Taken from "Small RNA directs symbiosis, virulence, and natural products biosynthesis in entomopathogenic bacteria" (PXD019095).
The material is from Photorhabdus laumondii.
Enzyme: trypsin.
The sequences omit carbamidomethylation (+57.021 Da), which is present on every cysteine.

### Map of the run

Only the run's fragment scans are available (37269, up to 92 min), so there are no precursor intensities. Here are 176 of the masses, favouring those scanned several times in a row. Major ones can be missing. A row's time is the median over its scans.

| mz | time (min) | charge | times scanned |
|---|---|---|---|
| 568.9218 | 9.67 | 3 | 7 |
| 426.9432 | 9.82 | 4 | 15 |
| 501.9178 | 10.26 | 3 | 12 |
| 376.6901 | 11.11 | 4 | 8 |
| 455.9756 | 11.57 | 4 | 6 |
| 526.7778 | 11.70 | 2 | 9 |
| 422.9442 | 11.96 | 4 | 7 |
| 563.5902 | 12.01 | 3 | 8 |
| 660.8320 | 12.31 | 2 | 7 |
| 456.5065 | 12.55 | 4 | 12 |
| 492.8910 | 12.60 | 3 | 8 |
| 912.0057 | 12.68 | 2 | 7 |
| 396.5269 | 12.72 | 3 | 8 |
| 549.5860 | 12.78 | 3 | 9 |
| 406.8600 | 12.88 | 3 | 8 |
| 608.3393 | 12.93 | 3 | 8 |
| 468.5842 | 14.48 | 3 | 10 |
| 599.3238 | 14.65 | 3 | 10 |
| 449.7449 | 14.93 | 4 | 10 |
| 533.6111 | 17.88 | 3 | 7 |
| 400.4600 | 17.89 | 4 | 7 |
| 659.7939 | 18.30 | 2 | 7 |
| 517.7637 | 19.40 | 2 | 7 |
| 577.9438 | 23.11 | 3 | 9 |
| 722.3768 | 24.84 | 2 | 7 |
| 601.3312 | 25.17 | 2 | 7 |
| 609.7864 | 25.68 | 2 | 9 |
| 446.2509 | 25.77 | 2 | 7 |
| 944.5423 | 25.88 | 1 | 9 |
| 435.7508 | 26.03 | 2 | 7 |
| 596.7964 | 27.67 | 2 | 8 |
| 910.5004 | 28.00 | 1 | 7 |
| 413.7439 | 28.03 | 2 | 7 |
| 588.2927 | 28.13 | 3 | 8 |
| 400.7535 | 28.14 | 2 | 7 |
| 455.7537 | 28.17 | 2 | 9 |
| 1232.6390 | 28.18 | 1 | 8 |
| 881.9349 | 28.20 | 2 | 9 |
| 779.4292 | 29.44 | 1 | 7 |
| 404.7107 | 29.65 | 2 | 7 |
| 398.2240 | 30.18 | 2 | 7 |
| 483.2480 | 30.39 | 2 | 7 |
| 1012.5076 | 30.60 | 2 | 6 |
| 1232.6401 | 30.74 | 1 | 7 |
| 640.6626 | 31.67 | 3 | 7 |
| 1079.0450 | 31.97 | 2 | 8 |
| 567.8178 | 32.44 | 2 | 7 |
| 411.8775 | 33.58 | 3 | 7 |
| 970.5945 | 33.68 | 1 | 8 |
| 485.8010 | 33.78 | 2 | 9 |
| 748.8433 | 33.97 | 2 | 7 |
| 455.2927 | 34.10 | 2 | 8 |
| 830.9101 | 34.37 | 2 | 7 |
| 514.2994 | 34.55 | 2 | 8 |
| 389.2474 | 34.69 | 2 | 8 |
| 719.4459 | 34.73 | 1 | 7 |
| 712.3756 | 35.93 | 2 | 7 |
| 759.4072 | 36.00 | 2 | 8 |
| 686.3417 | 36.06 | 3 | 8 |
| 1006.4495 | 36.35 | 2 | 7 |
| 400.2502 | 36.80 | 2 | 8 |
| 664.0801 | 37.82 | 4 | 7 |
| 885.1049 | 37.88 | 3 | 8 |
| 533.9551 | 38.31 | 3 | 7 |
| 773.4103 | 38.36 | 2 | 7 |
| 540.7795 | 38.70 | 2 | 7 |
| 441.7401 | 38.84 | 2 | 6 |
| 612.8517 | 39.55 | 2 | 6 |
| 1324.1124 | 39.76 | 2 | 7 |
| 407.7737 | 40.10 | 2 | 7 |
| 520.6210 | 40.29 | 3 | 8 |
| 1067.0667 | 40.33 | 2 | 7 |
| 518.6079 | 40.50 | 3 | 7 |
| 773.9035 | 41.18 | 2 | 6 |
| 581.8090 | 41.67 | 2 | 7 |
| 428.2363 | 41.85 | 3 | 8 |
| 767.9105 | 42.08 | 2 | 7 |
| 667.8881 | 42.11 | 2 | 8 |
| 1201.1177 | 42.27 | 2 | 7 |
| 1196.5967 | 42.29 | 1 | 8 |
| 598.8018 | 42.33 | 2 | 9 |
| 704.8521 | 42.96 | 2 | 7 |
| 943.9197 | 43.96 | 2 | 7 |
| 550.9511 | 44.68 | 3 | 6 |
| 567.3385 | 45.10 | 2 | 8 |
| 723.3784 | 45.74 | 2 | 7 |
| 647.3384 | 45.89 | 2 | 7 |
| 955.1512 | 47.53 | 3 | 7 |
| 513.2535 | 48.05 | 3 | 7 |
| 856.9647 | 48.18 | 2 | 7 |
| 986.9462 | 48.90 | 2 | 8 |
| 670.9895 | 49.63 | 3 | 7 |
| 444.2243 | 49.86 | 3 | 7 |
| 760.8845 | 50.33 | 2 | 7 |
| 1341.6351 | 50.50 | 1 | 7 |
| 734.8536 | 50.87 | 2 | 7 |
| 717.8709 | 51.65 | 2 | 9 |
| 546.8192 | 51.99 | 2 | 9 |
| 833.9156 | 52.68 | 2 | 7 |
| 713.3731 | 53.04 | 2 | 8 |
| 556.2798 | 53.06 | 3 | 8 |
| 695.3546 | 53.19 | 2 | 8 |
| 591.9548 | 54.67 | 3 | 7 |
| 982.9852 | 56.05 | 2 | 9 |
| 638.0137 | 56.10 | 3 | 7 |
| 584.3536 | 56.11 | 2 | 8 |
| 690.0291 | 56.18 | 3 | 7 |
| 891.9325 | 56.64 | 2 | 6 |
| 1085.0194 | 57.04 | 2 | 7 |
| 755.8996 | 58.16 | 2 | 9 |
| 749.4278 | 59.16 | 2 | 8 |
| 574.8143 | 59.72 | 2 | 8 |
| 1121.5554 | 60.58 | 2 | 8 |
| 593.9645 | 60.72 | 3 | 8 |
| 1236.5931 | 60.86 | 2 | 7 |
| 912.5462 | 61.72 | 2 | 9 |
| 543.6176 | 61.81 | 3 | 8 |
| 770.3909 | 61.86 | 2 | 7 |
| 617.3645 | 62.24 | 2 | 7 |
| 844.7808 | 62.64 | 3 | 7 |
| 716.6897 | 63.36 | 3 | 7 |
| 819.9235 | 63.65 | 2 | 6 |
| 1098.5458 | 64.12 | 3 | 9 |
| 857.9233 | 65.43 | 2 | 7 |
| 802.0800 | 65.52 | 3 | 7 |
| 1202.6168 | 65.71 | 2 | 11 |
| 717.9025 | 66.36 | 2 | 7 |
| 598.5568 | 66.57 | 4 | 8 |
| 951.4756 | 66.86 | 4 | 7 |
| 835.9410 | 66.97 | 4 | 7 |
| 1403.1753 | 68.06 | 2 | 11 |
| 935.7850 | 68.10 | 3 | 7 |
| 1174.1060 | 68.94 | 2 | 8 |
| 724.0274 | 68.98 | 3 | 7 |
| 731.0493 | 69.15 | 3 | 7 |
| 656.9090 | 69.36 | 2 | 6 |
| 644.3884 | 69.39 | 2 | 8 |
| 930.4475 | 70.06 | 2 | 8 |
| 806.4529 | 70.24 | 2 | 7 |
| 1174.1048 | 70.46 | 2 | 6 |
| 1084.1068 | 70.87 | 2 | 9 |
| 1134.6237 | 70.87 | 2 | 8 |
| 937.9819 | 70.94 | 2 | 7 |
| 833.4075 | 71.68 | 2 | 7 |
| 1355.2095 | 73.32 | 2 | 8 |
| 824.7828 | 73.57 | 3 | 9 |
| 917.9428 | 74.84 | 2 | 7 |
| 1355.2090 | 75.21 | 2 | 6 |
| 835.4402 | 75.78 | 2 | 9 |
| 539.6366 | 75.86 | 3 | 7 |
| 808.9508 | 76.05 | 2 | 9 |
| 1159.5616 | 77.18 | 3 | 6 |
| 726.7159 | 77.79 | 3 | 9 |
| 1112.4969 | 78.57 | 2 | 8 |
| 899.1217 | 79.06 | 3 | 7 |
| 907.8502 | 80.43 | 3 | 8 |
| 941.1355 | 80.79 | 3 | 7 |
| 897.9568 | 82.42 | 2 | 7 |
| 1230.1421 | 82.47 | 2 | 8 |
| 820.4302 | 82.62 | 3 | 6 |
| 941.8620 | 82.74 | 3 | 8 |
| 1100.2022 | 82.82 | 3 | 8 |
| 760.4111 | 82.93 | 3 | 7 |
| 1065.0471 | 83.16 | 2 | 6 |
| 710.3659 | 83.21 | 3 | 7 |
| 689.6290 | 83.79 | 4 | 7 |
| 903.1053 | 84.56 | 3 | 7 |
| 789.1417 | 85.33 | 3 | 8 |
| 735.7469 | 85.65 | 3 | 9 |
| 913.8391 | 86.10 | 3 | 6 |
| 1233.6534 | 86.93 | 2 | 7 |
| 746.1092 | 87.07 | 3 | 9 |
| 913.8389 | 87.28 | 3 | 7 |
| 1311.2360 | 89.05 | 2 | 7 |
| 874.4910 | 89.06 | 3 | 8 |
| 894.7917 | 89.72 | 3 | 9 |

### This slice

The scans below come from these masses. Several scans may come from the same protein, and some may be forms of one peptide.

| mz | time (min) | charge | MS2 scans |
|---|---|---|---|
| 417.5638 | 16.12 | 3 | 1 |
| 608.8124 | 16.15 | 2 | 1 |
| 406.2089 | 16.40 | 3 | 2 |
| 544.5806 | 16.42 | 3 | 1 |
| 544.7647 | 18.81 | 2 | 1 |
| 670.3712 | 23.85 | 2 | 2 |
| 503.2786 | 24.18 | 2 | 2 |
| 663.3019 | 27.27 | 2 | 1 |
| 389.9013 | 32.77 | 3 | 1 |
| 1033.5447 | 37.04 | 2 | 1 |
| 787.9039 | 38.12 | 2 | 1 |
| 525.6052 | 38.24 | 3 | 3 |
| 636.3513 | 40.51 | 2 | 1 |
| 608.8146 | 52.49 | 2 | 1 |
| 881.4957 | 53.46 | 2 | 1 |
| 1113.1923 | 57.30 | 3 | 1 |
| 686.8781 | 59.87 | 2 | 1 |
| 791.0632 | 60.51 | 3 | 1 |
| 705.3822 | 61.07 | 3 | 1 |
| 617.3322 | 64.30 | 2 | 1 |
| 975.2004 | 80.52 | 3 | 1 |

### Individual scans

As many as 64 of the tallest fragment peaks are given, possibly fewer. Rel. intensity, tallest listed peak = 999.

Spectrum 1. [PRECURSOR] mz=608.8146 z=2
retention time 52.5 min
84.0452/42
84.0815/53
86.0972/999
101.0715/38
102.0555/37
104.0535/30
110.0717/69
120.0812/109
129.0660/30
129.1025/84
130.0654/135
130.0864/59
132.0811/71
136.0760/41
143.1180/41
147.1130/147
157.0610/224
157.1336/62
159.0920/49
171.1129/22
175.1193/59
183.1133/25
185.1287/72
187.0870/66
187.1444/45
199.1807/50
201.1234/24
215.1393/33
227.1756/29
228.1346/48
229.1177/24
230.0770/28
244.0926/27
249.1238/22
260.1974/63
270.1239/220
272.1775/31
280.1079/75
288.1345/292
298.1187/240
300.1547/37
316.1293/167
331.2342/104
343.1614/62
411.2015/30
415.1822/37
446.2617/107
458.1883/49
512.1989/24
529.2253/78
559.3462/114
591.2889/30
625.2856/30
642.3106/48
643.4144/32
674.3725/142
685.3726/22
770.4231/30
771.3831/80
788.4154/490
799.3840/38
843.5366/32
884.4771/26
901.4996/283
Best match: EWINDLDALK, probability 0.99
From: Alpha-1,4 glucan phosphorylase (malP, A0A6L9JPW3)
Peak assignments:
- 84.0452: imm(E-H2O)
- 84.0815: imm(K-NH3)
- 86.0972: imm(L/I)
- 102.0555: a1
- 129.1025: y1-H2O
- 130.0864: y1-NH3
- 147.1130: y1
- 157.1336: AL-CO internal
- 159.0920: imm(W)
- 185.1287: AL internal
- 201.1234: DL-CO internal
- 228.1346: IN internal
- 229.1177: DL internal
- 230.0770: ND internal
- 260.1974: y2
- 288.1345: a2
- 298.1187: b2-H2O
- 300.1547: LDA internal
- 316.1293: b2
- 331.2342: y3
- 343.1614: IND internal
- 411.2015: b3-H2O
- 415.1822: DLDA internal
- 446.2617: y4
- 458.1883: NDLD internal
- 559.3462: y5
- 674.3725: y6
- 788.4154: y7
- 884.4771: y8-NH3
- 901.4996: y8

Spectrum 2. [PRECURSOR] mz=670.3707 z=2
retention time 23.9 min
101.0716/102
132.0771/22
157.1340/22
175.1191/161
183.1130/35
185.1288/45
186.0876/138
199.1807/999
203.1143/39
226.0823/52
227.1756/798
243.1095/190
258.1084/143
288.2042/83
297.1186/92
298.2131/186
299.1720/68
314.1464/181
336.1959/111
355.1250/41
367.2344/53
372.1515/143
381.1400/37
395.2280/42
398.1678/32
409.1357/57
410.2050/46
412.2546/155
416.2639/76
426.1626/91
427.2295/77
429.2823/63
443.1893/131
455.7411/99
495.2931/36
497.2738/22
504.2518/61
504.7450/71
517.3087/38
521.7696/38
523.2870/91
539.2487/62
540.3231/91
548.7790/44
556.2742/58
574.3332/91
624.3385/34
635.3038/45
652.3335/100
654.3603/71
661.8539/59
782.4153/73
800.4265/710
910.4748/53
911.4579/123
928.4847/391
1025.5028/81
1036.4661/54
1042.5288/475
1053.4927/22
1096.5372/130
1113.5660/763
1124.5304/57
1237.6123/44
Best match: LLANQEPGTQIR, probability 0.99
From: Fe/S biogenesis protein NfuA (nfuA, Q7N9W2)
Peak assignments:
- 101.0716: imm(Q)
- 157.1340: LA-CO internal
- 175.1191: y1
- 185.1288: LA internal
- 186.0876: AN internal
- 199.1807: a2
- 227.1756: b2
- 243.1095: NQ internal
- 258.1084: QE internal
- 288.2042: y2
- 298.2131: b3
- 299.1720: LAN internal
- 314.1464: ANQ internal
- 336.1959: y6^2+
- 372.1515: NQE internal
- 395.2280: b4-NH3
- 412.2546: b4
- 416.2639: y3
- 427.2295: LANQ internal
- 443.1893: ANQE internal
- 455.7411: y8-H2O^2+
- 497.2738: PGTQI internal
- 517.3087: y4
- 521.7696: y9^2+
- 523.2870: b5-NH3
- 548.7790: y10-NH3^2+
- 574.3332: y5
- 652.3335: b6-NH3
- 654.3603: y6-NH3
- 661.8539: p-NH3^2+
- 782.4153: y7-H2O
- 800.4265: y7
- 910.4748: y8-H2O
- 911.4579: y8-NH3
- 928.4847: y8
- 1025.5028: y9-NH3
- 1042.5288: y9
- 1096.5372: y10-NH3
- 1113.5660: y10

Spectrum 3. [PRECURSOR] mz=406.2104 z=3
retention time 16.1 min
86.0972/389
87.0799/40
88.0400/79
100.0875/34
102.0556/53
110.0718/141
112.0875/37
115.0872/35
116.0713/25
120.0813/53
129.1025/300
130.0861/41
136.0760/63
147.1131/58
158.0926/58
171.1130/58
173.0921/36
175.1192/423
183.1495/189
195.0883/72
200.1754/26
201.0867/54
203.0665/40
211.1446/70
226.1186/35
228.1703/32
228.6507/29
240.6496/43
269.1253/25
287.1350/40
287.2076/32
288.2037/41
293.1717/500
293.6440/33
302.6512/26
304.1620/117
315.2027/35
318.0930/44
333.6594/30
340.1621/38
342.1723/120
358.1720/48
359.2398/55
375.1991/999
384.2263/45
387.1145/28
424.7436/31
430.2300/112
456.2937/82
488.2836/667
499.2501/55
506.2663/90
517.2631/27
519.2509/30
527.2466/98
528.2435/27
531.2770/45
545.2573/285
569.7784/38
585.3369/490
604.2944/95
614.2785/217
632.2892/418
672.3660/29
Best match: KVSDDSPLAER, probability 0.99
From: Fe/S biogenesis protein NfuA (nfuA, Q7N9W2)
Peak assignments:
- 86.0972: imm(L/I)
- 88.0400: imm(D)
- 102.0556: imm(E)
- 112.0875: imm(R-NH3)
- 158.0926: y1-NH3
- 173.0921: AE-CO internal
- 175.1192: y1
- 200.1754: a2
- 201.0867: AE internal
- 203.0665: SD internal
- 211.1446: b2-NH3
- 228.1703: b2
- 287.1350: y2-NH3
- 287.2076: a3
- 293.1717: y5^2+
- 304.1620: y2
- 315.2027: b3
- 318.0930: SDD internal
- 358.1720: y3-NH3
- 375.1991: y3
- 430.2300: b4
- 488.2836: y4
- 517.2631: a5
- 527.2466: b5-H2O
- 528.2435: b5-H2O 13C
- 545.2573: b5
- 585.3369: y5
- 604.2944: a6
- 614.2785: b6-H2O
- 632.2892: b6
- 672.3660: y6

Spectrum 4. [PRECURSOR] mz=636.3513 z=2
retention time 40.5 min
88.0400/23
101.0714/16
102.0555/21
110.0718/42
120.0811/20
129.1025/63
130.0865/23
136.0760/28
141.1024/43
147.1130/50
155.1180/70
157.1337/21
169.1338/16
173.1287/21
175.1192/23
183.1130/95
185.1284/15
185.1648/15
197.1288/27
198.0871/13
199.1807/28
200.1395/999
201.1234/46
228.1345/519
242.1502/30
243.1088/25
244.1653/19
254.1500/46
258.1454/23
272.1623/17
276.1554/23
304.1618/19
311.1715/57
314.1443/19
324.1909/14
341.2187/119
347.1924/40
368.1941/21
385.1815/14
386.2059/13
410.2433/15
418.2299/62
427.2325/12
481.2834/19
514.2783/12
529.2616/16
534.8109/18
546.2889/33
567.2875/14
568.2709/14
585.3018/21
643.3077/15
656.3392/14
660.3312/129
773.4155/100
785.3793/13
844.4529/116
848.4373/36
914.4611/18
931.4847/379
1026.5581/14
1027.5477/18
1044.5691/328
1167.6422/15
Best match: NIISAINQAAEK, probability 0.99
From: Alpha-1,4 glucan phosphorylase (malP, A0A6L9JPW3)
Peak assignments:
- 101.0714: imm(Q)
- 102.0555: imm(E)
- 129.1025: y1-H2O
- 130.0865: y1-NH3
- 147.1130: y1
- 157.1337: AI-CO internal
- 173.1287: IS-CO internal
- 183.1130: IS-H2O internal
- 185.1284: AI internal
- 200.1395: a2
- 201.1234: IS internal
- 228.1345: b2
- 243.1088: NQ internal
- 254.1500: ISA-H2O internal
- 258.1454: y2-H2O
- 272.1623: ISA internal
- 276.1554: y2
- 314.1443: NQA internal
- 324.1909: b3-NH3
- 341.2187: b3
- 347.1924: y3
- 385.1815: NQAA internal
- 386.2059: SAIN internal
- 410.2433: b4-H2O
- 418.2299: y4
- 427.2325: AINQ internal
- 514.2783: y10-NH3^2+
- 529.2616: y5-NH3
- 546.2889: y5
- 643.3077: y6-NH3
- 660.3312: y6
- 773.4155: y7
- 844.4529: y8
- 914.4611: y9-NH3
- 931.4847: y9
- 1026.5581: y10-H2O
- 1027.5477: y10-NH3
- 1044.5691: y10

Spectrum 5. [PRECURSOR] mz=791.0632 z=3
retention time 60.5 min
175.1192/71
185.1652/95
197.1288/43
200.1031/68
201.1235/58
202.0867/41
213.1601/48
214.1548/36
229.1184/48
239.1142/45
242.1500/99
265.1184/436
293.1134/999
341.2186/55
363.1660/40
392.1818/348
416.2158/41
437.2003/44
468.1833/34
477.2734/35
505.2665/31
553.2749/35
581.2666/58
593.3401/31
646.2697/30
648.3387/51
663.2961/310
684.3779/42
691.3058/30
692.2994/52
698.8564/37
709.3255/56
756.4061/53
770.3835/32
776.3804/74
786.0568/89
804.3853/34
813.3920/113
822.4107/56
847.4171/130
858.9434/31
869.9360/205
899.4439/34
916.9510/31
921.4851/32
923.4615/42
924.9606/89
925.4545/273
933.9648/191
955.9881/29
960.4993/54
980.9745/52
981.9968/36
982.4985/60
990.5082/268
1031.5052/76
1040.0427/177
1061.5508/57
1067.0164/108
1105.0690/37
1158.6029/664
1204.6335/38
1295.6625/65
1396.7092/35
Best match: YEVIQLNDTHPTIAIPEMMR, probability 0.99
From: Alpha-1,4 glucan phosphorylase (malP, A0A6L9JPW3)
Peak assignments:
- 175.1192: y1
- 185.1652: VI-CO internal
- 201.1235: EV-CO internal
- 213.1601: VI internal
- 214.1548: IQ-CO internal
- 229.1184: EV internal
- 239.1142: TH internal
- 242.1500: IQ internal
- 265.1184: a2
- 293.1134: b2
- 341.2186: VIQ internal
- 392.1818: b3
- 437.2003: y3
- 468.1833: NDTH internal
- 477.2734: a4
- 505.2665: b4
- 646.2697: y5-NH3
- 648.3387: y11^2+
- 663.2961: y5
- 698.8564: y12^2+
- 776.3804: y6
- 804.3853: y14-H2O^2+
- 813.3920: y14^2+
- 847.4171: y7
- 869.9360: y15^2+
- 924.9606: y16-H2O^2+
- 925.4545: y16-NH3^2+
- 933.9648: y16^2+
- 960.4993: y8
- 981.9968: y17-NH3^2+
- 982.4985: y17-NH3^2+ 13C
- 990.5082: y17^2+
- 1040.0427: y18^2+
- 1061.5508: y9
- 1158.6029: y10
- 1295.6625: y11
- 1396.7092: y12

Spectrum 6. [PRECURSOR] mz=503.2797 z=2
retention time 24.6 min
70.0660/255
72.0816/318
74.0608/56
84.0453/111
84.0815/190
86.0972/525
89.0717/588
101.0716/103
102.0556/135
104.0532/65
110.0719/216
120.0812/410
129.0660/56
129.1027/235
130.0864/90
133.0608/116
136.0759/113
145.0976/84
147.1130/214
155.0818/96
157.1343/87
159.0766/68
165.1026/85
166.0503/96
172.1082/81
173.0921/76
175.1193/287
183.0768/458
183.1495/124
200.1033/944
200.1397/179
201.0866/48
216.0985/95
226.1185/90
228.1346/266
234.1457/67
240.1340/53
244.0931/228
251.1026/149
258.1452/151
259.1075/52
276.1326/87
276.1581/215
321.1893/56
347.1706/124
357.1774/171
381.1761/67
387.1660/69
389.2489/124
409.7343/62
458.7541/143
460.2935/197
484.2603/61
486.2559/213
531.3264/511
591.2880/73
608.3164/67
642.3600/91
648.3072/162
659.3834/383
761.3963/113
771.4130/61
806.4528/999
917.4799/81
Best match: AQFQAALTR, probability 0.99
From: Alpha-1,4 glucan phosphorylase (malP, A0A6L9JPW3)
Peak assignments:
- 74.0608: imm(T)
- 84.0453: imm(Q-NH3)
- 86.0972: imm(L/I)
- 101.0716: imm(Q)
- 120.0812: imm(F)
- 172.1082: a2
- 175.1193: y1
- 183.0768: b2-NH3
- 200.1033: b2
- 276.1326: QF internal
- 321.1893: y6-H2O^2+
- 347.1706: b3
- 389.2489: y3
- 458.7541: y8-H2O^2+
- 460.2935: y4
- 531.3264: y5
- 642.3600: y6-NH3
- 659.3834: y6
- 806.4528: y7
- 917.4799: y8-NH3

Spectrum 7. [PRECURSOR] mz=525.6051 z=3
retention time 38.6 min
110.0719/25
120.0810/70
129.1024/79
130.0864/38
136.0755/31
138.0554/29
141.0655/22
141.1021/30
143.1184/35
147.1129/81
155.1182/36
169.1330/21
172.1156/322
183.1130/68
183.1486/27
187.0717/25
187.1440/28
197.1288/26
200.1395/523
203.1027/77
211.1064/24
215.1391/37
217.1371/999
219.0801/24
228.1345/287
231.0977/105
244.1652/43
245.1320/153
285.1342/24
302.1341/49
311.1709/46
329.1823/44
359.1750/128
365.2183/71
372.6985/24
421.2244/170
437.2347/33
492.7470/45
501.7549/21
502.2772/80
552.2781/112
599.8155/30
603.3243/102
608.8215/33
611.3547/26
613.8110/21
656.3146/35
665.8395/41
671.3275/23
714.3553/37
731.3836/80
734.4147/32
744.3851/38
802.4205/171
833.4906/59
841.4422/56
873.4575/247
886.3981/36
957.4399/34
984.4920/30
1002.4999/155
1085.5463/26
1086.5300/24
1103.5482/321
Best match: MINITEAAQTHFAK, probability 0.99
From: Fe/S biogenesis protein NfuA (nfuA, Q7N9W2)
Peak assignments:
- 110.0719: imm(H)
- 120.0810: imm(F)
- 129.1024: y1-H2O
- 130.0864: y1-NH3
- 147.1129: y1
- 183.1130: y3^2+
- 187.1440: IT-CO internal
- 197.1288: IT-H2O internal
- 200.1395: y2-H2O
- 203.1027: TE-CO internal
- 215.1391: IT internal
- 217.1371: a2
- 228.1345: IN internal
- 231.0977: TE internal
- 245.1320: b2
- 285.1342: HF internal
- 302.1341: TEA internal
- 311.1709: NIT-H2O internal
- 329.1823: NIT internal
- 359.1750: b3
- 365.2183: y3
- 437.2347: y8^2+
- 492.7470: y9-H2O^2+
- 501.7549: y9^2+
- 502.2772: y4
- 552.2781: y10^2+
- 599.8155: y11-H2O^2+
- 603.3243: y5
- 608.8215: y11^2+
- 665.8395: y12^2+
- 714.3553: y6-NH3
- 731.3836: y6
- 802.4205: y7
- 873.4575: y8
- 984.4920: y9-H2O
- 1002.4999: y9
- 1085.5463: y10-H2O
- 1086.5300: y10-NH3
- 1103.5482: y10

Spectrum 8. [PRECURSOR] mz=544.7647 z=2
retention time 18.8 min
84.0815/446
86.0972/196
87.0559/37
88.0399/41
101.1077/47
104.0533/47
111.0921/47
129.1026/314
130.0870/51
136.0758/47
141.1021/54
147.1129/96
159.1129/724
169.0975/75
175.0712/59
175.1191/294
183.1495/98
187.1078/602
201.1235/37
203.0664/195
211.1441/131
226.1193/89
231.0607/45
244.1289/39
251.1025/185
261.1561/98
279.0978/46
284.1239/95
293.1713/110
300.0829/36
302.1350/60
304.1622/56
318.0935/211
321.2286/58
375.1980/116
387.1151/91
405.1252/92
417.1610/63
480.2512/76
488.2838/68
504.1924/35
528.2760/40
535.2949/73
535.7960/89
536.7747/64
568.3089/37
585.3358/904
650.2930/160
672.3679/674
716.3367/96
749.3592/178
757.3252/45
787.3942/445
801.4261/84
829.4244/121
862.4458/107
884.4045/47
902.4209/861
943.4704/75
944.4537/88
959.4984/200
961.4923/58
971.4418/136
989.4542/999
Compared with scan 3, the neutral mass is about 128.09 Da lighter. Shared peaks include scan 3's y1, y2, y3, y4, y5, y5^2+ and y6. Moved by the same mass: that scan's b3 to 187.1078 (b2 here), b4 to 302.1350 (b3 here), b5 to 417.1610 (b4 here), b6 to 504.1924 (b5 here).
Best match: VSDDSPLAER, probability 0.99
From: Fe/S biogenesis protein NfuA (nfuA, Q7N9W2)
Peak assignments:
- 86.0972: imm(L/I)
- 88.0399: imm(D)
- 159.1129: a2
- 169.0975: b2-H2O
- 175.0712: SD-CO internal
- 175.1191: y1
- 183.1495: PL-CO internal
- 187.1078: b2
- 203.0664: SD internal
- 211.1441: PL internal
- 231.0607: DD internal
- 284.1239: b3-H2O
- 293.1713: y5^2+
- 300.0829: SDD-H2O internal
- 302.1350: b3
- 304.1622: y2
- 318.0935: SDD internal
- 375.1980: y3
- 405.1252: SDDS internal
- 417.1610: b4
- 488.2838: y4
- 504.1924: b5
- 568.3089: y5-NH3
- 585.3358: y5
- 672.3679: y6
- 787.3942: y7
- 884.4045: y8-H2O
- 902.4209: y8
- 971.4418: y9-H2O
- 989.4542: y9
Likely co-fragmented peptide: RLEEMGLNK [z=2] - y1 147.1129, y2 261.1561, b4 528.2760, b6 716.3367, b7 829.4244, b8 943.4704

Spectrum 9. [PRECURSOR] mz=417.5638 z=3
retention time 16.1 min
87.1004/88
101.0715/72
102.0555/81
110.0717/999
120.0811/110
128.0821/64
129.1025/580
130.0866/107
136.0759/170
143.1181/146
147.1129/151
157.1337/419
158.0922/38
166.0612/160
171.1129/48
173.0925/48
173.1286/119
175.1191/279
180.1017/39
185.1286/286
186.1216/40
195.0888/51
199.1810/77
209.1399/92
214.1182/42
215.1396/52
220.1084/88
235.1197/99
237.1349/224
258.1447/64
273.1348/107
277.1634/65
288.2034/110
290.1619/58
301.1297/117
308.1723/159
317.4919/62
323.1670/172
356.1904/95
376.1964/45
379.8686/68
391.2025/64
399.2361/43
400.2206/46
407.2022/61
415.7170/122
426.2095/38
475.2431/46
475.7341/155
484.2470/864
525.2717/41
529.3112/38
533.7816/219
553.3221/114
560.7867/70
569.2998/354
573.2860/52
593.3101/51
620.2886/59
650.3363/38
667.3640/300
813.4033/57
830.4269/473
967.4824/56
Best match: LAVHYNHQIR, probability 0.99
From: Alpha-1,4 glucan phosphorylase (malP, A0A6L9JPW3)
Peak assignments:
- 101.0715: imm(Q)
- 110.0717: imm(H)
- 136.0759: imm(Y)
- 143.1181: AV-CO internal
- 157.1337: a2
- 158.0922: y1-NH3
- 171.1129: AV internal
- 175.1191: y1
- 185.1286: b2
- 209.1399: VH-CO internal
- 237.1349: VH internal
- 273.1348: HY-CO internal
- 277.1634: y4^2+
- 288.2034: y2
- 301.1297: HY internal
- 308.1723: AVH internal
- 323.1670: y7^3+
- 356.1904: y8^3+
- 379.8686: y9^3+
- 399.2361: y3-NH3
- 407.2022: y6-NH3^2+
- 415.7170: y6^2+
- 475.7341: y7-NH3^2+
- 484.2470: y7^2+
- 525.2717: y8-NH3^2+
- 533.7816: y8^2+
- 553.3221: y4
- 560.7867: y9-NH3^2+
- 569.2998: y9^2+
- 650.3363: y5-NH3
- 667.3640: y5
- 813.4033: y6-NH3
- 830.4269: y6
- 967.4824: y7

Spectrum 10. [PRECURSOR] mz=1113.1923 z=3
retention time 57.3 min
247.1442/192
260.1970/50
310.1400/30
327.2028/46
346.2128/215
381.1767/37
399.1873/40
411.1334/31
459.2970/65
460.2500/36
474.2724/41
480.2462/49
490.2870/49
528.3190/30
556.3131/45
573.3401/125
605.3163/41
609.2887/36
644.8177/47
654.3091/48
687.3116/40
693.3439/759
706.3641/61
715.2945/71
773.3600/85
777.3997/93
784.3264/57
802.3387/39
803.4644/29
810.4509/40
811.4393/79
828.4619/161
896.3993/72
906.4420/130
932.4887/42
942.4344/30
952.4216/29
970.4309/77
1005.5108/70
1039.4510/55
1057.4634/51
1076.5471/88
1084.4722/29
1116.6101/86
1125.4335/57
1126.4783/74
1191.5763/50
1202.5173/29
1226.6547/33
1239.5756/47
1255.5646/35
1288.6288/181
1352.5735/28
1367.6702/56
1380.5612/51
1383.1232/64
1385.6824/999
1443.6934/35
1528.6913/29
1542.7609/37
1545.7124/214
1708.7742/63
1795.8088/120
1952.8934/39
Best match: VFVINPGTPTAECGVSYCPPDAVEATDTELK, probability 0.99
From: Fe/S biogenesis protein NfuA (nfuA, Q7N9W2)
Peak assignments:
- 247.1442: b2
- 260.1970: y2
- 310.1400: PPD internal
- 327.2028: VIN internal
- 346.2128: b3
- 381.1767: PPDA internal
- 399.1873: PTAE internal
- 411.1334: SYC internal
- 459.2970: b4
- 474.2724: FVIN internal
- 480.2462: PPDAV internal
- 490.2870: y4
- 556.3131: b5-NH3
- 573.3401: b5
- 605.3163: y5
- 609.2887: PPDAVE internal
- 644.8177: y12^2+
- 693.3439: y13^2+
- 706.3641: y6
- 773.3600: y14^2+
- 777.3997: y7
- 810.4509: b8-H2O
- 811.4393: b8-NH3
- 828.4619: b8
- 906.4420: y8
- 1005.5108: y9
- 1076.5471: y10
- 1191.5763: y11
- 1255.5646: y23^2+
- 1288.6288: y12
- 1367.6702: y13-H2O
- 1383.1232: y26^2+
- 1385.6824: y13
- 1443.6934: b14
- 1528.6913: y14-NH3
- 1542.7609: b15
- 1545.7124: y14
- 1708.7742: y15
- 1795.8088: y16
- 1952.8934: b18

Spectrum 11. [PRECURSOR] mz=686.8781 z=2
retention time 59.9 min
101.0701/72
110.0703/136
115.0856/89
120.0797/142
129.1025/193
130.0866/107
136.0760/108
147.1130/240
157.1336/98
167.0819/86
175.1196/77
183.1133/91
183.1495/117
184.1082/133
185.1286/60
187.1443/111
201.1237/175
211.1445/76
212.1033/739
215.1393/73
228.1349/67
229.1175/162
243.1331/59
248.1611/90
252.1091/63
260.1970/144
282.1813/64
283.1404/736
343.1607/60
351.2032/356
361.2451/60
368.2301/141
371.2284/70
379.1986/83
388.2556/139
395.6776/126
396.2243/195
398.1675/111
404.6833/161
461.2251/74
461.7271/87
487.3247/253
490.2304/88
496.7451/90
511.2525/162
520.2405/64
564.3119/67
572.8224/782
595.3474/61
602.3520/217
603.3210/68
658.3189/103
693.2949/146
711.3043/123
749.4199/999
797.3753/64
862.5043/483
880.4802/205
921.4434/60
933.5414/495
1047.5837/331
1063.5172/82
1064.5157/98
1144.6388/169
Best match: LDPNAIFDVQIK, probability 0.99
From: Alpha-1,4 glucan phosphorylase (malP, A0A6L9JPW3)
Peak assignments:
- 101.0701: imm(Q)
- 120.0797: imm(F)
- 129.1025: y1-H2O
- 130.0866: y1-NH3
- 147.1130: y1
- 157.1336: AI-CO internal
- 184.1082: PN-CO internal
- 185.1286: AI internal
- 201.1237: a2
- 212.1033: PN internal
- 228.1349: VQ internal
- 229.1175: b2
- 260.1970: y2
- 283.1404: PNA internal
- 343.1607: DVQ internal
- 371.2284: y3-NH3
- 388.2556: y3
- 396.2243: PNAI internal
- 398.1675: DPNA internal
- 487.3247: y4
- 490.2304: FDVQ internal
- 511.2525: b5
- 564.3119: y10-NH3^2+
- 572.8224: y10^2+
- 602.3520: y5
- 658.3189: PNAIFD internal
- 749.4199: y6
- 862.5043: y7
- 933.5414: y8
- 1047.5837: y9
- 1144.6388: y10

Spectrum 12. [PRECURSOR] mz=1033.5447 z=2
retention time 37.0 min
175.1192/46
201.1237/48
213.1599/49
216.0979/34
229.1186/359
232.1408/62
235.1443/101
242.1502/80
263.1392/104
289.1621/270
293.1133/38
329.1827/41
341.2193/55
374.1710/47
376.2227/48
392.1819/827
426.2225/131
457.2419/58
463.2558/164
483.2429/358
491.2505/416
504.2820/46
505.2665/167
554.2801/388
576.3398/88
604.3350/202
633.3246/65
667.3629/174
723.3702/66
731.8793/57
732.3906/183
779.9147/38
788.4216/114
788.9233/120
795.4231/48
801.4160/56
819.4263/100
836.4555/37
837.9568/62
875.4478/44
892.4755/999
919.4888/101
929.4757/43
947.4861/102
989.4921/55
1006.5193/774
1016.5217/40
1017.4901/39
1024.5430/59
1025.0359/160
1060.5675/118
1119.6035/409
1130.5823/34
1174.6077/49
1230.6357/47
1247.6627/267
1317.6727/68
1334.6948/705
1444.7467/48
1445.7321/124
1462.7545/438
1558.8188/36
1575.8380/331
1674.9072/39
Best match: VEYVLQSQINPQLAGHGGR, probability 0.99
From: Fe/S biogenesis protein NfuA (nfuA, Q7N9W2)
Peak assignments:
- 175.1192: y1
- 201.1237: a2
- 213.1599: VL internal
- 216.0979: QS internal
- 229.1186: b2
- 232.1408: y2
- 235.1443: YV-CO internal
- 242.1502: LQ internal
- 263.1392: YV internal
- 289.1621: y3
- 293.1133: EY internal
- 329.1827: LQS internal
- 341.2193: VLQ internal
- 374.1710: b3-H2O
- 376.2227: YVL internal
- 392.1819: b3
- 426.2225: y4
- 457.2419: LQSQ internal
- 463.2558: a4
- 483.2429: y5
- 491.2505: b4
- 504.2820: YVLQ internal
- 505.2665: EYVL internal
- 554.2801: y6
- 576.3398: a5
- 604.3350: b5
- 667.3629: y7
- 723.3702: y14-NH3^2+
- 731.8793: y14^2+
- 732.3906: b6
- 779.9147: y15-NH3^2+
- 788.4216: y15^2+
- 788.9233: y15^2+ 13C
- 795.4231: y8
- 801.4160: b7-H2O
- 819.4263: b7
- 837.9568: y16^2+
- 875.4478: y9-NH3
- 892.4755: y9
- 919.4888: y17^2+
- 929.4757: b8-H2O
- 947.4861: b8
- 989.4921: y10-NH3
- 1006.5193: y10
- 1024.5430: p-H2O^2+
- 1025.0359: p-NH3^2+
- 1060.5675: b9
- 1119.6035: y11
- 1174.6077: b10
- 1230.6357: y12-NH3
- 1247.6627: y12
- 1317.6727: y13-NH3
- 1334.6948: y13
- 1444.7467: y14-H2O
- 1445.7321: y14-NH3
- 1462.7545: y14
- 1558.8188: y15-NH3
- 1575.8380: y15
- 1674.9072: y16

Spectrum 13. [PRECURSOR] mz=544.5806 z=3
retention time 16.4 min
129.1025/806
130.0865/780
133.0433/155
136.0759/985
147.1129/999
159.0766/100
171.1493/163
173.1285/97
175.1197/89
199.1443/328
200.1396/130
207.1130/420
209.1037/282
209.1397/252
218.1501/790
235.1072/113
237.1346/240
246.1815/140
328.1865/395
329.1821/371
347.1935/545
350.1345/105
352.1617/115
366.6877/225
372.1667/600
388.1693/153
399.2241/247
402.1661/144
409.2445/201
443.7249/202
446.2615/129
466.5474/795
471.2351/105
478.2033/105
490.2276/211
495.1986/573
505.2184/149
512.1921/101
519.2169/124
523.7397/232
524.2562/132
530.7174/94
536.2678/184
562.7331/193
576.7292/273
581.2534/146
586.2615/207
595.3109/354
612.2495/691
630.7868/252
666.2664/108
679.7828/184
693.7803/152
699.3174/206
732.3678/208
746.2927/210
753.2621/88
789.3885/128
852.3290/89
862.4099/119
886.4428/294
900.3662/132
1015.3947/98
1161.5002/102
Best match: no peptide assigned

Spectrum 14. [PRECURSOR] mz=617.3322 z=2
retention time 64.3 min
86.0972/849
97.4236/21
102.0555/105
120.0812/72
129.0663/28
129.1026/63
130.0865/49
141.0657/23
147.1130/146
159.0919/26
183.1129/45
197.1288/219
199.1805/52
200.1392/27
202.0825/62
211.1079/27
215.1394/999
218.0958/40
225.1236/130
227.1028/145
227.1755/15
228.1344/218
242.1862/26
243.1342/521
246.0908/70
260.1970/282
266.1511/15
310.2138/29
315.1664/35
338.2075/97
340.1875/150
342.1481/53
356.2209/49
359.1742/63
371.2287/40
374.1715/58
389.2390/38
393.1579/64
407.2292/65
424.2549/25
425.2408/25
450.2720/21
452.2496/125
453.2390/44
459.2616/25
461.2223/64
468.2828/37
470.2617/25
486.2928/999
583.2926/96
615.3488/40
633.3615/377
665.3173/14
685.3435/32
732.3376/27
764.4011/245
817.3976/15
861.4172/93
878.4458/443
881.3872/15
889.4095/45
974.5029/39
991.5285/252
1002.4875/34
Best match: ELLNMFPELK, probability 0.99
From: Fe/S biogenesis protein NfuA (nfuA, Q7N9W2)
Peak assignments:
- 86.0972: imm(L/I)
- 102.0555: a1
- 120.0812: imm(F)
- 129.1026: y1-H2O
- 130.0865: y1-NH3
- 147.1130: y1
- 199.1805: LL-CO internal
- 200.1392: LN-CO internal
- 215.1394: a2
- 218.0958: NM-CO internal
- 225.1236: b2-H2O
- 227.1028: PE internal
- 227.1755: LL internal
- 228.1344: LN internal
- 242.1862: y2-H2O
- 243.1342: b2
- 246.0908: NM internal
- 260.1970: y2
- 338.2075: b3-H2O
- 340.1875: PEL internal
- 356.2209: b3
- 359.1742: LNM internal
- 371.2287: y3-H2O
- 374.1715: FPE internal
- 389.2390: y3
- 393.1579: NMF internal
- 452.2496: b4-H2O
- 453.2390: b4-NH3
- 468.2828: y4-H2O
- 470.2617: b4
- 486.2928: y4
- 583.2926: b5-H2O
- 615.3488: y5-H2O
- 633.3615: y5
- 764.4011: y6
- 861.4172: y7-NH3
- 878.4458: y7
- 991.5285: y8

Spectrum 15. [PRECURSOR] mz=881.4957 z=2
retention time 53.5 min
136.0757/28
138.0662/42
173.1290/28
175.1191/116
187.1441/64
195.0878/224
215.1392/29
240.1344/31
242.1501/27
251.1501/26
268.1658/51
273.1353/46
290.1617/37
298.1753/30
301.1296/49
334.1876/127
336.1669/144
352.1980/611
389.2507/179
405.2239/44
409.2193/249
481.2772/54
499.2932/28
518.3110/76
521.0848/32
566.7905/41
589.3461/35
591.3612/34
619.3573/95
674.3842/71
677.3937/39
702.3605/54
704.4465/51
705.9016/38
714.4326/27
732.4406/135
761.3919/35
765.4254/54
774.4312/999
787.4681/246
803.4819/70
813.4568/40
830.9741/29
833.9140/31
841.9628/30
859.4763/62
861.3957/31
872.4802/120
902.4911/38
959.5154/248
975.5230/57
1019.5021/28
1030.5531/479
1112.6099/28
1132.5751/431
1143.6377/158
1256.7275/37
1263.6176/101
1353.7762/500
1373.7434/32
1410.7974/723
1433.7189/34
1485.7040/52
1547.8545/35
Best match: TLHGPLIAGDIGLDTIR, probability 0.99
From: DUF4276 family protein (GPY51_21105, A0A6L9JWW6)
Peak assignments:
- 175.1191: y1
- 187.1441: a2
- 195.0878: HG internal
- 215.1392: b2
- 242.1501: IAG internal
- 251.1501: LH internal
- 268.1658: GPL internal
- 334.1876: b3-H2O
- 352.1980: b3
- 389.2507: y3
- 405.2239: LHGP internal
- 409.2193: b4
- 591.3612: a6
- 619.3573: b6
- 674.3842: y6
- 677.3937: y13^2+
- 704.4465: a7
- 705.9016: y14^2+
- 714.4326: b7-H2O
- 732.4406: b7
- 765.4254: y15-H2O^2+
- 774.4312: y15^2+
- 787.4681: y7
- 803.4819: b8
- 830.9741: y16^2+
- 902.4911: y8
- 959.5154: y9
- 975.5230: b10
- 1030.5531: y10
- 1143.6377: y11
- 1256.7275: y12
- 1353.7762: y13
- 1373.7434: b14
- 1410.7974: y14
- 1547.8545: y15

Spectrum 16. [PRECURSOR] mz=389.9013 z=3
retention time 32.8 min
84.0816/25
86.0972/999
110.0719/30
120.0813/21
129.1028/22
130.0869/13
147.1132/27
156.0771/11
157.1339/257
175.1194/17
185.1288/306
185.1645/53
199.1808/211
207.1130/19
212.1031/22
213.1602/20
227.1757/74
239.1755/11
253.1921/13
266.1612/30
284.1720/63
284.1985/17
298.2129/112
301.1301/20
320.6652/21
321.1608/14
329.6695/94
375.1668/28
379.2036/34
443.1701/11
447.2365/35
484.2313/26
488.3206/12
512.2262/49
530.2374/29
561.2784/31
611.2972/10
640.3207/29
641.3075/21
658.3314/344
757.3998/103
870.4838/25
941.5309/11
Best match: ILAIVPNYHK, probability 0.99
From: DUF4276 family protein (GPY51_21105, A0A6L9JWW6)
Peak assignments:
- 84.0816: imm(K-NH3)
- 86.0972: imm(L/I)
- 110.0719: imm(H)
- 129.1028: y1-H2O
- 130.0869: y1-NH3
- 147.1132: y1
- 157.1339: LA-CO internal
- 185.1288: LA internal
- 185.1645: IV-CO internal
- 199.1808: a2
- 212.1031: PN internal
- 213.1602: IV internal
- 227.1757: b2
- 266.1612: y2-H2O
- 284.1720: y2
- 284.1985: AIV internal
- 298.2129: b3
- 301.1301: YH internal
- 329.6695: y5^2+
- 375.1668: PNY internal
- 379.2036: y6^2+
- 447.2365: y3
- 512.2262: PNYH internal
- 561.2784: y4
- 641.3075: y5-NH3
- 658.3314: y5
- 757.3998: y6
- 870.4838: y7

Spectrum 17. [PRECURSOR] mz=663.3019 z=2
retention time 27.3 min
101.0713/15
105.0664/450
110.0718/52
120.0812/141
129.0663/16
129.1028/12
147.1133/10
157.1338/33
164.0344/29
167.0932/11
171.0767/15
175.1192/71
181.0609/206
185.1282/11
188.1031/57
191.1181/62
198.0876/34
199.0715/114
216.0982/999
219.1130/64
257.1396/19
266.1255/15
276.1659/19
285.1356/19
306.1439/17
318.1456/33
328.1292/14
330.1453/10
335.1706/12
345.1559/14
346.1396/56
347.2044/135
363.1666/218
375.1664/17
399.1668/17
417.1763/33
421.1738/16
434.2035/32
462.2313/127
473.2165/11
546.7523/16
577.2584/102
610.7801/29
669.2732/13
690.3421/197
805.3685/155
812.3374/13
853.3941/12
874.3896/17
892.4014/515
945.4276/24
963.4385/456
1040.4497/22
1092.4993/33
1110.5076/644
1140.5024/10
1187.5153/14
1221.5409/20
Best match: no reliable match

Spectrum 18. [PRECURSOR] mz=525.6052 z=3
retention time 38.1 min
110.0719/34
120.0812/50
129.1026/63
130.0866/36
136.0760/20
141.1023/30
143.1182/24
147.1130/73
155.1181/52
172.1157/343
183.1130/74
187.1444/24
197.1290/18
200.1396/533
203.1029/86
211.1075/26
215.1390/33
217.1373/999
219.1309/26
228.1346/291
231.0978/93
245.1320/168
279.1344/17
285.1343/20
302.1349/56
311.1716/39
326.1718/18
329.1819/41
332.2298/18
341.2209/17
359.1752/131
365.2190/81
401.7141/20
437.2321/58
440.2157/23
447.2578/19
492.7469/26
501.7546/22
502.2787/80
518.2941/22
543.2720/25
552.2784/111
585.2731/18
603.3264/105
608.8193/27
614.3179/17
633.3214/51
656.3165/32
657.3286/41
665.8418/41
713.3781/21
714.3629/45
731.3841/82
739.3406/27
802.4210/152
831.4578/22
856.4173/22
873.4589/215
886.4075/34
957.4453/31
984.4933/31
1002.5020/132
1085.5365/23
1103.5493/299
Same precursor as scan 7. Shared peaks include that scan's y8, y8^2+, y9, y9^2+, y10, y10^2+, y11^2+ and y12^2+.
Best match: MINITEAAQTHFAK, probability 0.99
From: Fe/S biogenesis protein NfuA (nfuA, Q7N9W2)
Peak assignments:
- 110.0719: imm(H)
- 120.0812: imm(F)
- 129.1026: y1-H2O
- 130.0866: y1-NH3
- 147.1130: y1
- 183.1130: y3^2+
- 187.1444: IT-CO internal
- 197.1290: IT-H2O internal
- 200.1396: y2-H2O
- 203.1029: TE-CO internal
- 215.1390: IT internal
- 217.1373: a2
- 228.1346: IN internal
- 231.0978: TE internal
- 245.1320: b2
- 285.1343: HF internal
- 302.1349: TEA internal
- 311.1716: NIT-H2O internal
- 329.1819: NIT internal
- 341.2209: INI internal
- 359.1752: b3
- 365.2190: y3
- 401.7141: y7^2+
- 437.2321: y8^2+
- 492.7469: y9-H2O^2+
- 501.7546: y9^2+
- 502.2787: y4
- 543.2720: y10-H2O^2+
- 552.2784: y10^2+
- 603.3264: y5
- 608.8193: y11^2+
- 657.3286: y12-NH3^2+
- 665.8418: y12^2+
- 713.3781: y6-H2O
- 714.3629: y6-NH3
- 731.3841: y6
- 802.4210: y7
- 873.4589: y8
- 984.4933: y9-H2O
- 1002.5020: y9
- 1085.5365: y10-H2O
- 1103.5493: y10

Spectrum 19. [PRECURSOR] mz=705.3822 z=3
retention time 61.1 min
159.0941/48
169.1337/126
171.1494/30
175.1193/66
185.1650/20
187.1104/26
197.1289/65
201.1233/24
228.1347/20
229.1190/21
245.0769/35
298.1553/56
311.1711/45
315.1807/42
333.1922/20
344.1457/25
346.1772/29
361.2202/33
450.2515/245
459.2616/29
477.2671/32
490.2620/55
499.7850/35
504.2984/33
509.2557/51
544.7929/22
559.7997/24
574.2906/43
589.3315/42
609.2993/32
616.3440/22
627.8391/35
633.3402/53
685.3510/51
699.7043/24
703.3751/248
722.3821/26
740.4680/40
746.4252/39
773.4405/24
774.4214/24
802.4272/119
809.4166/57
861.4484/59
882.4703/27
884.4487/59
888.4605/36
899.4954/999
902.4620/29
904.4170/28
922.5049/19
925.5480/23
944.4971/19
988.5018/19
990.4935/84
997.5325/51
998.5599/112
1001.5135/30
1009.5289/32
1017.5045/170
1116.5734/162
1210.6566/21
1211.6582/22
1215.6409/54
Best match: not identified

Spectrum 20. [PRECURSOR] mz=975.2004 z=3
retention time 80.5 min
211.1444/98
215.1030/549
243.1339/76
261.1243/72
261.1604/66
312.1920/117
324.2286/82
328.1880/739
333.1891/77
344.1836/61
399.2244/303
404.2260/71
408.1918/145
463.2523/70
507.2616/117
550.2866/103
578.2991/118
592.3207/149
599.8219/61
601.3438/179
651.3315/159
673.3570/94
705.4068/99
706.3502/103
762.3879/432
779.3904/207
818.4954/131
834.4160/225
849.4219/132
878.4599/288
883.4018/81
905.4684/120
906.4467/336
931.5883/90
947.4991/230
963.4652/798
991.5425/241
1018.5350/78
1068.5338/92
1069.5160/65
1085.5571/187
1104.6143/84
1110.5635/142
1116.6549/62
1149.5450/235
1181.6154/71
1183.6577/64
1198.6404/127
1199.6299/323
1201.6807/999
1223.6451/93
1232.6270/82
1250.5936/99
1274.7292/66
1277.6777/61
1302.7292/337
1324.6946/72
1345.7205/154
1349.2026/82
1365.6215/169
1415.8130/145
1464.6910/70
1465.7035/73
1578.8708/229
Best match: DVLAPYFVAQQIYLTPILVQTSTSQK, probability 0.99
From: DUF4276 family protein (GPY51_21105, A0A6L9JWW6)
Peak assignments:
- 211.1444: PI internal
- 215.1030: b2
- 261.1243: PY internal
- 312.1920: LTP internal
- 324.2286: PIL internal
- 328.1880: b3
- 399.2244: b4
- 408.1918: PYF internal
- 463.2523: y4
- 507.2616: PYFV internal
- 550.2866: y5
- 578.2991: PYFVA internal
- 601.3438: y11^2+
- 651.3315: y6
- 706.3502: PYFVAQ internal
- 779.3904: y7
- 878.4599: y8
- 991.5425: y9
- 1201.6807: y11
- 1232.6270: b11
- 1302.7292: y12
- 1345.7205: b12
- 1415.8130: y13
- 1578.8708: y14
Likely co-fragmented peptide: LETLNTEQGVLFLVDTWGGSPFNAASR [z=3] - b2 243.1339, y3 333.1891, b3 344.1836, y4 404.2260, y7 762.3879, y8 849.4219, y9 906.4467, y10 963.4652, b10 1085.5571, y11 1149.5450, b11 1198.6404, y12 1250.5936, y13 1365.6215, y14 1464.6910

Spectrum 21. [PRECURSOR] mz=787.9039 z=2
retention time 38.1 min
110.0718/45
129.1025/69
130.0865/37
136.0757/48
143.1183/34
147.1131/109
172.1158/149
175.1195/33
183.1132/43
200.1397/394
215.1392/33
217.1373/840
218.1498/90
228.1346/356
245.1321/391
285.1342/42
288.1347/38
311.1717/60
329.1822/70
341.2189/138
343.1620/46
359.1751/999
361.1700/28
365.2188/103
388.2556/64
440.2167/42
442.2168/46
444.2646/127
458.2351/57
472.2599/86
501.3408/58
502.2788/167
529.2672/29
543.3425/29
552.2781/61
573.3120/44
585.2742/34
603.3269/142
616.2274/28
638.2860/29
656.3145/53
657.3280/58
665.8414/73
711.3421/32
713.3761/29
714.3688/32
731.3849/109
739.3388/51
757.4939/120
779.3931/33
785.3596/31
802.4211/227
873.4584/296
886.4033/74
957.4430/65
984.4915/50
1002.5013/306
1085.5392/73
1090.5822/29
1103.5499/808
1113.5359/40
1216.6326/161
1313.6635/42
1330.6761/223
The same neutral mass as scan 7, at another charge and at about the same time. Recurring here: that scan's y5, y6, y7, y8, y9, y10, y10^2+ and y12^2+.
Best match: MINITEAAQTHFAK, probability 0.99
From: Fe/S biogenesis protein NfuA (nfuA, Q7N9W2)
Peak assignments:
- 110.0718: imm(H)
- 129.1025: y1-H2O
- 130.0865: y1-NH3
- 147.1131: y1
- 200.1397: y2-H2O
- 215.1392: IT internal
- 217.1373: a2
- 218.1498: y2
- 228.1346: IN internal
- 245.1321: b2
- 285.1342: HF internal
- 311.1717: NIT-H2O internal
- 329.1822: NIT internal
- 341.2189: INI internal
- 359.1751: b3
- 365.2188: y3
- 444.2646: a4
- 472.2599: b4
- 502.2788: y4
- 552.2781: y10^2+
- 573.3120: b5
- 603.3269: y5
- 657.3280: y12-NH3^2+
- 665.8414: y12^2+
- 713.3761: y6-H2O
- 731.3849: y6
- 779.3931: p-NH3^2+
- 802.4211: y7
- 873.4584: y8
- 984.4915: y9-H2O
- 1002.5013: y9
- 1085.5392: y10-H2O
- 1103.5499: y10
- 1216.6326: y11
- 1330.6761: y12

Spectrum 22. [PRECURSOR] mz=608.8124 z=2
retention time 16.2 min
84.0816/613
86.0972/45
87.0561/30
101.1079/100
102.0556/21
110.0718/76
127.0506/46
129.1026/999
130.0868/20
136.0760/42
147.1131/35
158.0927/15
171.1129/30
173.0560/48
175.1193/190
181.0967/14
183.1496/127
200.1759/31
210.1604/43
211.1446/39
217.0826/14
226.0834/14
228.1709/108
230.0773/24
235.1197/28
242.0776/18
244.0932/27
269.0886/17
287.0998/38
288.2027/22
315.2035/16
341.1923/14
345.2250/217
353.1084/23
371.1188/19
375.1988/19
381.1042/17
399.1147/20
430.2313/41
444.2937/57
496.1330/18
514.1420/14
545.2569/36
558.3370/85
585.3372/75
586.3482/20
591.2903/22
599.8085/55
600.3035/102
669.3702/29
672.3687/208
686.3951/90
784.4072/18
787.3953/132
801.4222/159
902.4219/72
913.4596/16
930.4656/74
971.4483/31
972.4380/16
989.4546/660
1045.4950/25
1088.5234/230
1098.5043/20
Same neutral mass as scan 3, at another charge and at about the same time. Shared peaks include that scan's b2, b3, b4, b5, y1, y3, y5 and y6.
Best match: KVSDDSPLAER, probability 0.99
From: Fe/S biogenesis protein NfuA (nfuA, Q7N9W2)
Peak assignments:
- 84.0816: imm(K-NH3)
- 86.0972: imm(L/I)
- 101.1079: a1
- 102.0556: imm(E)
- 158.0927: y1-NH3
- 175.1193: y1
- 200.1759: a2
- 210.1604: b2-H2O
- 211.1446: b2-NH3
- 228.1709: b2
- 315.2035: b3
- 375.1988: y3
- 430.2313: b4
- 545.2569: b5
- 585.3372: y5
- 586.3482: y5 13C
- 599.8085: p-H2O^2+
- 600.3035: p-NH3^2+
- 672.3687: y6
- 787.3953: y7
- 902.4219: y8
- 913.4596: b9
- 971.4483: y9-H2O
- 972.4380: y9-H2O 13C
- 989.4546: y9
- 1088.5234: y10
Likely co-fragmented peptide: GDNEDQNVGIR [z=2] - b2 173.0560, b3 287.0998, y2 288.2027, y3 345.2250, y4 444.2937, y5 558.3370, y6 686.3951, y7 801.4222, y8 930.4656

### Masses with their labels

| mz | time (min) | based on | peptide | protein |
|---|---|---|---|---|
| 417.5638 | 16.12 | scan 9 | LAVHYNHQIR | malP |
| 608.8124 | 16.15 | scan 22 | KVSDDSPLAER | nfuA |
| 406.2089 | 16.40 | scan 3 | KVSDDSPLAER | nfuA |
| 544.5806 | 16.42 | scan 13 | unlabelled | - |
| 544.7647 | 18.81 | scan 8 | VSDDSPLAER | nfuA |
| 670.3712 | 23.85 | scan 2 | LLANQEPGTQIR | nfuA |
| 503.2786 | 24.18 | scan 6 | AQFQAALTR | malP |
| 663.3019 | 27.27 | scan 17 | unlabelled | - |
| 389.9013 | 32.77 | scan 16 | ILAIVPNYHK | DUF4276 family protein (A0A6L9JWW6) |
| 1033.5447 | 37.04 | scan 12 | VEYVLQSQINPQLAGHGGR | nfuA |
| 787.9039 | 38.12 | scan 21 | MINITEAAQTHFAK | nfuA |
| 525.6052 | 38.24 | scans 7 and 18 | MINITEAAQTHFAK | nfuA |
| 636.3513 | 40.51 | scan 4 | NIISAINQAAEK | malP |
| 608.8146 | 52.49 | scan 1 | EWINDLDALK | malP |
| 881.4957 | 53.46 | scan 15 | TLHGPLIAGDIGLDTIR | DUF4276 family protein (A0A6L9JWW6) |
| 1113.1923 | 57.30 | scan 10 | VFVINPGTPTAECGVSYCPPDAVEATDTELK | nfuA |
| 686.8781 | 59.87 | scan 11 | LDPNAIFDVQIK | malP |
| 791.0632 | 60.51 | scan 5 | YEVIQLNDTHPTIAIPEMMR | malP |
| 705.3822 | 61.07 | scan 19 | unlabelled | - |
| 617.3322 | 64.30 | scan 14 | ELLNMFPELK | nfuA |
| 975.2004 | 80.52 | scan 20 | DVLAPYFVAQQIYLTPILVQTSTSQK | DUF4276 family protein (A0A6L9JWW6) |

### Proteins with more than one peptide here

- Scans 1, 4, 5, 6, 9 and 11: 6 peptides of Alpha-1,4 glucan phosphorylase (malP, A0A6L9JPW3). These scans cover residues 9-17, 305-324, 401-410, 480-489, 527-538 and 588-599 of its 800 residues.
- Scans 2, 3, 7, 8, 10, 12, 14, 18, 21 and 22: 7 peptides of Fe/S biogenesis protein NfuA (nfuA, Q7N9W2). These scans cover residues 1-57, 100-129 and 166-175 of its 191 residues.
- Scans 15, 16 and 20: 3 peptides of DUF4276 family protein (GPY51_21105, A0A6L9JWW6). These scans cover residues 19-44 and 171-197 of its 216 residues.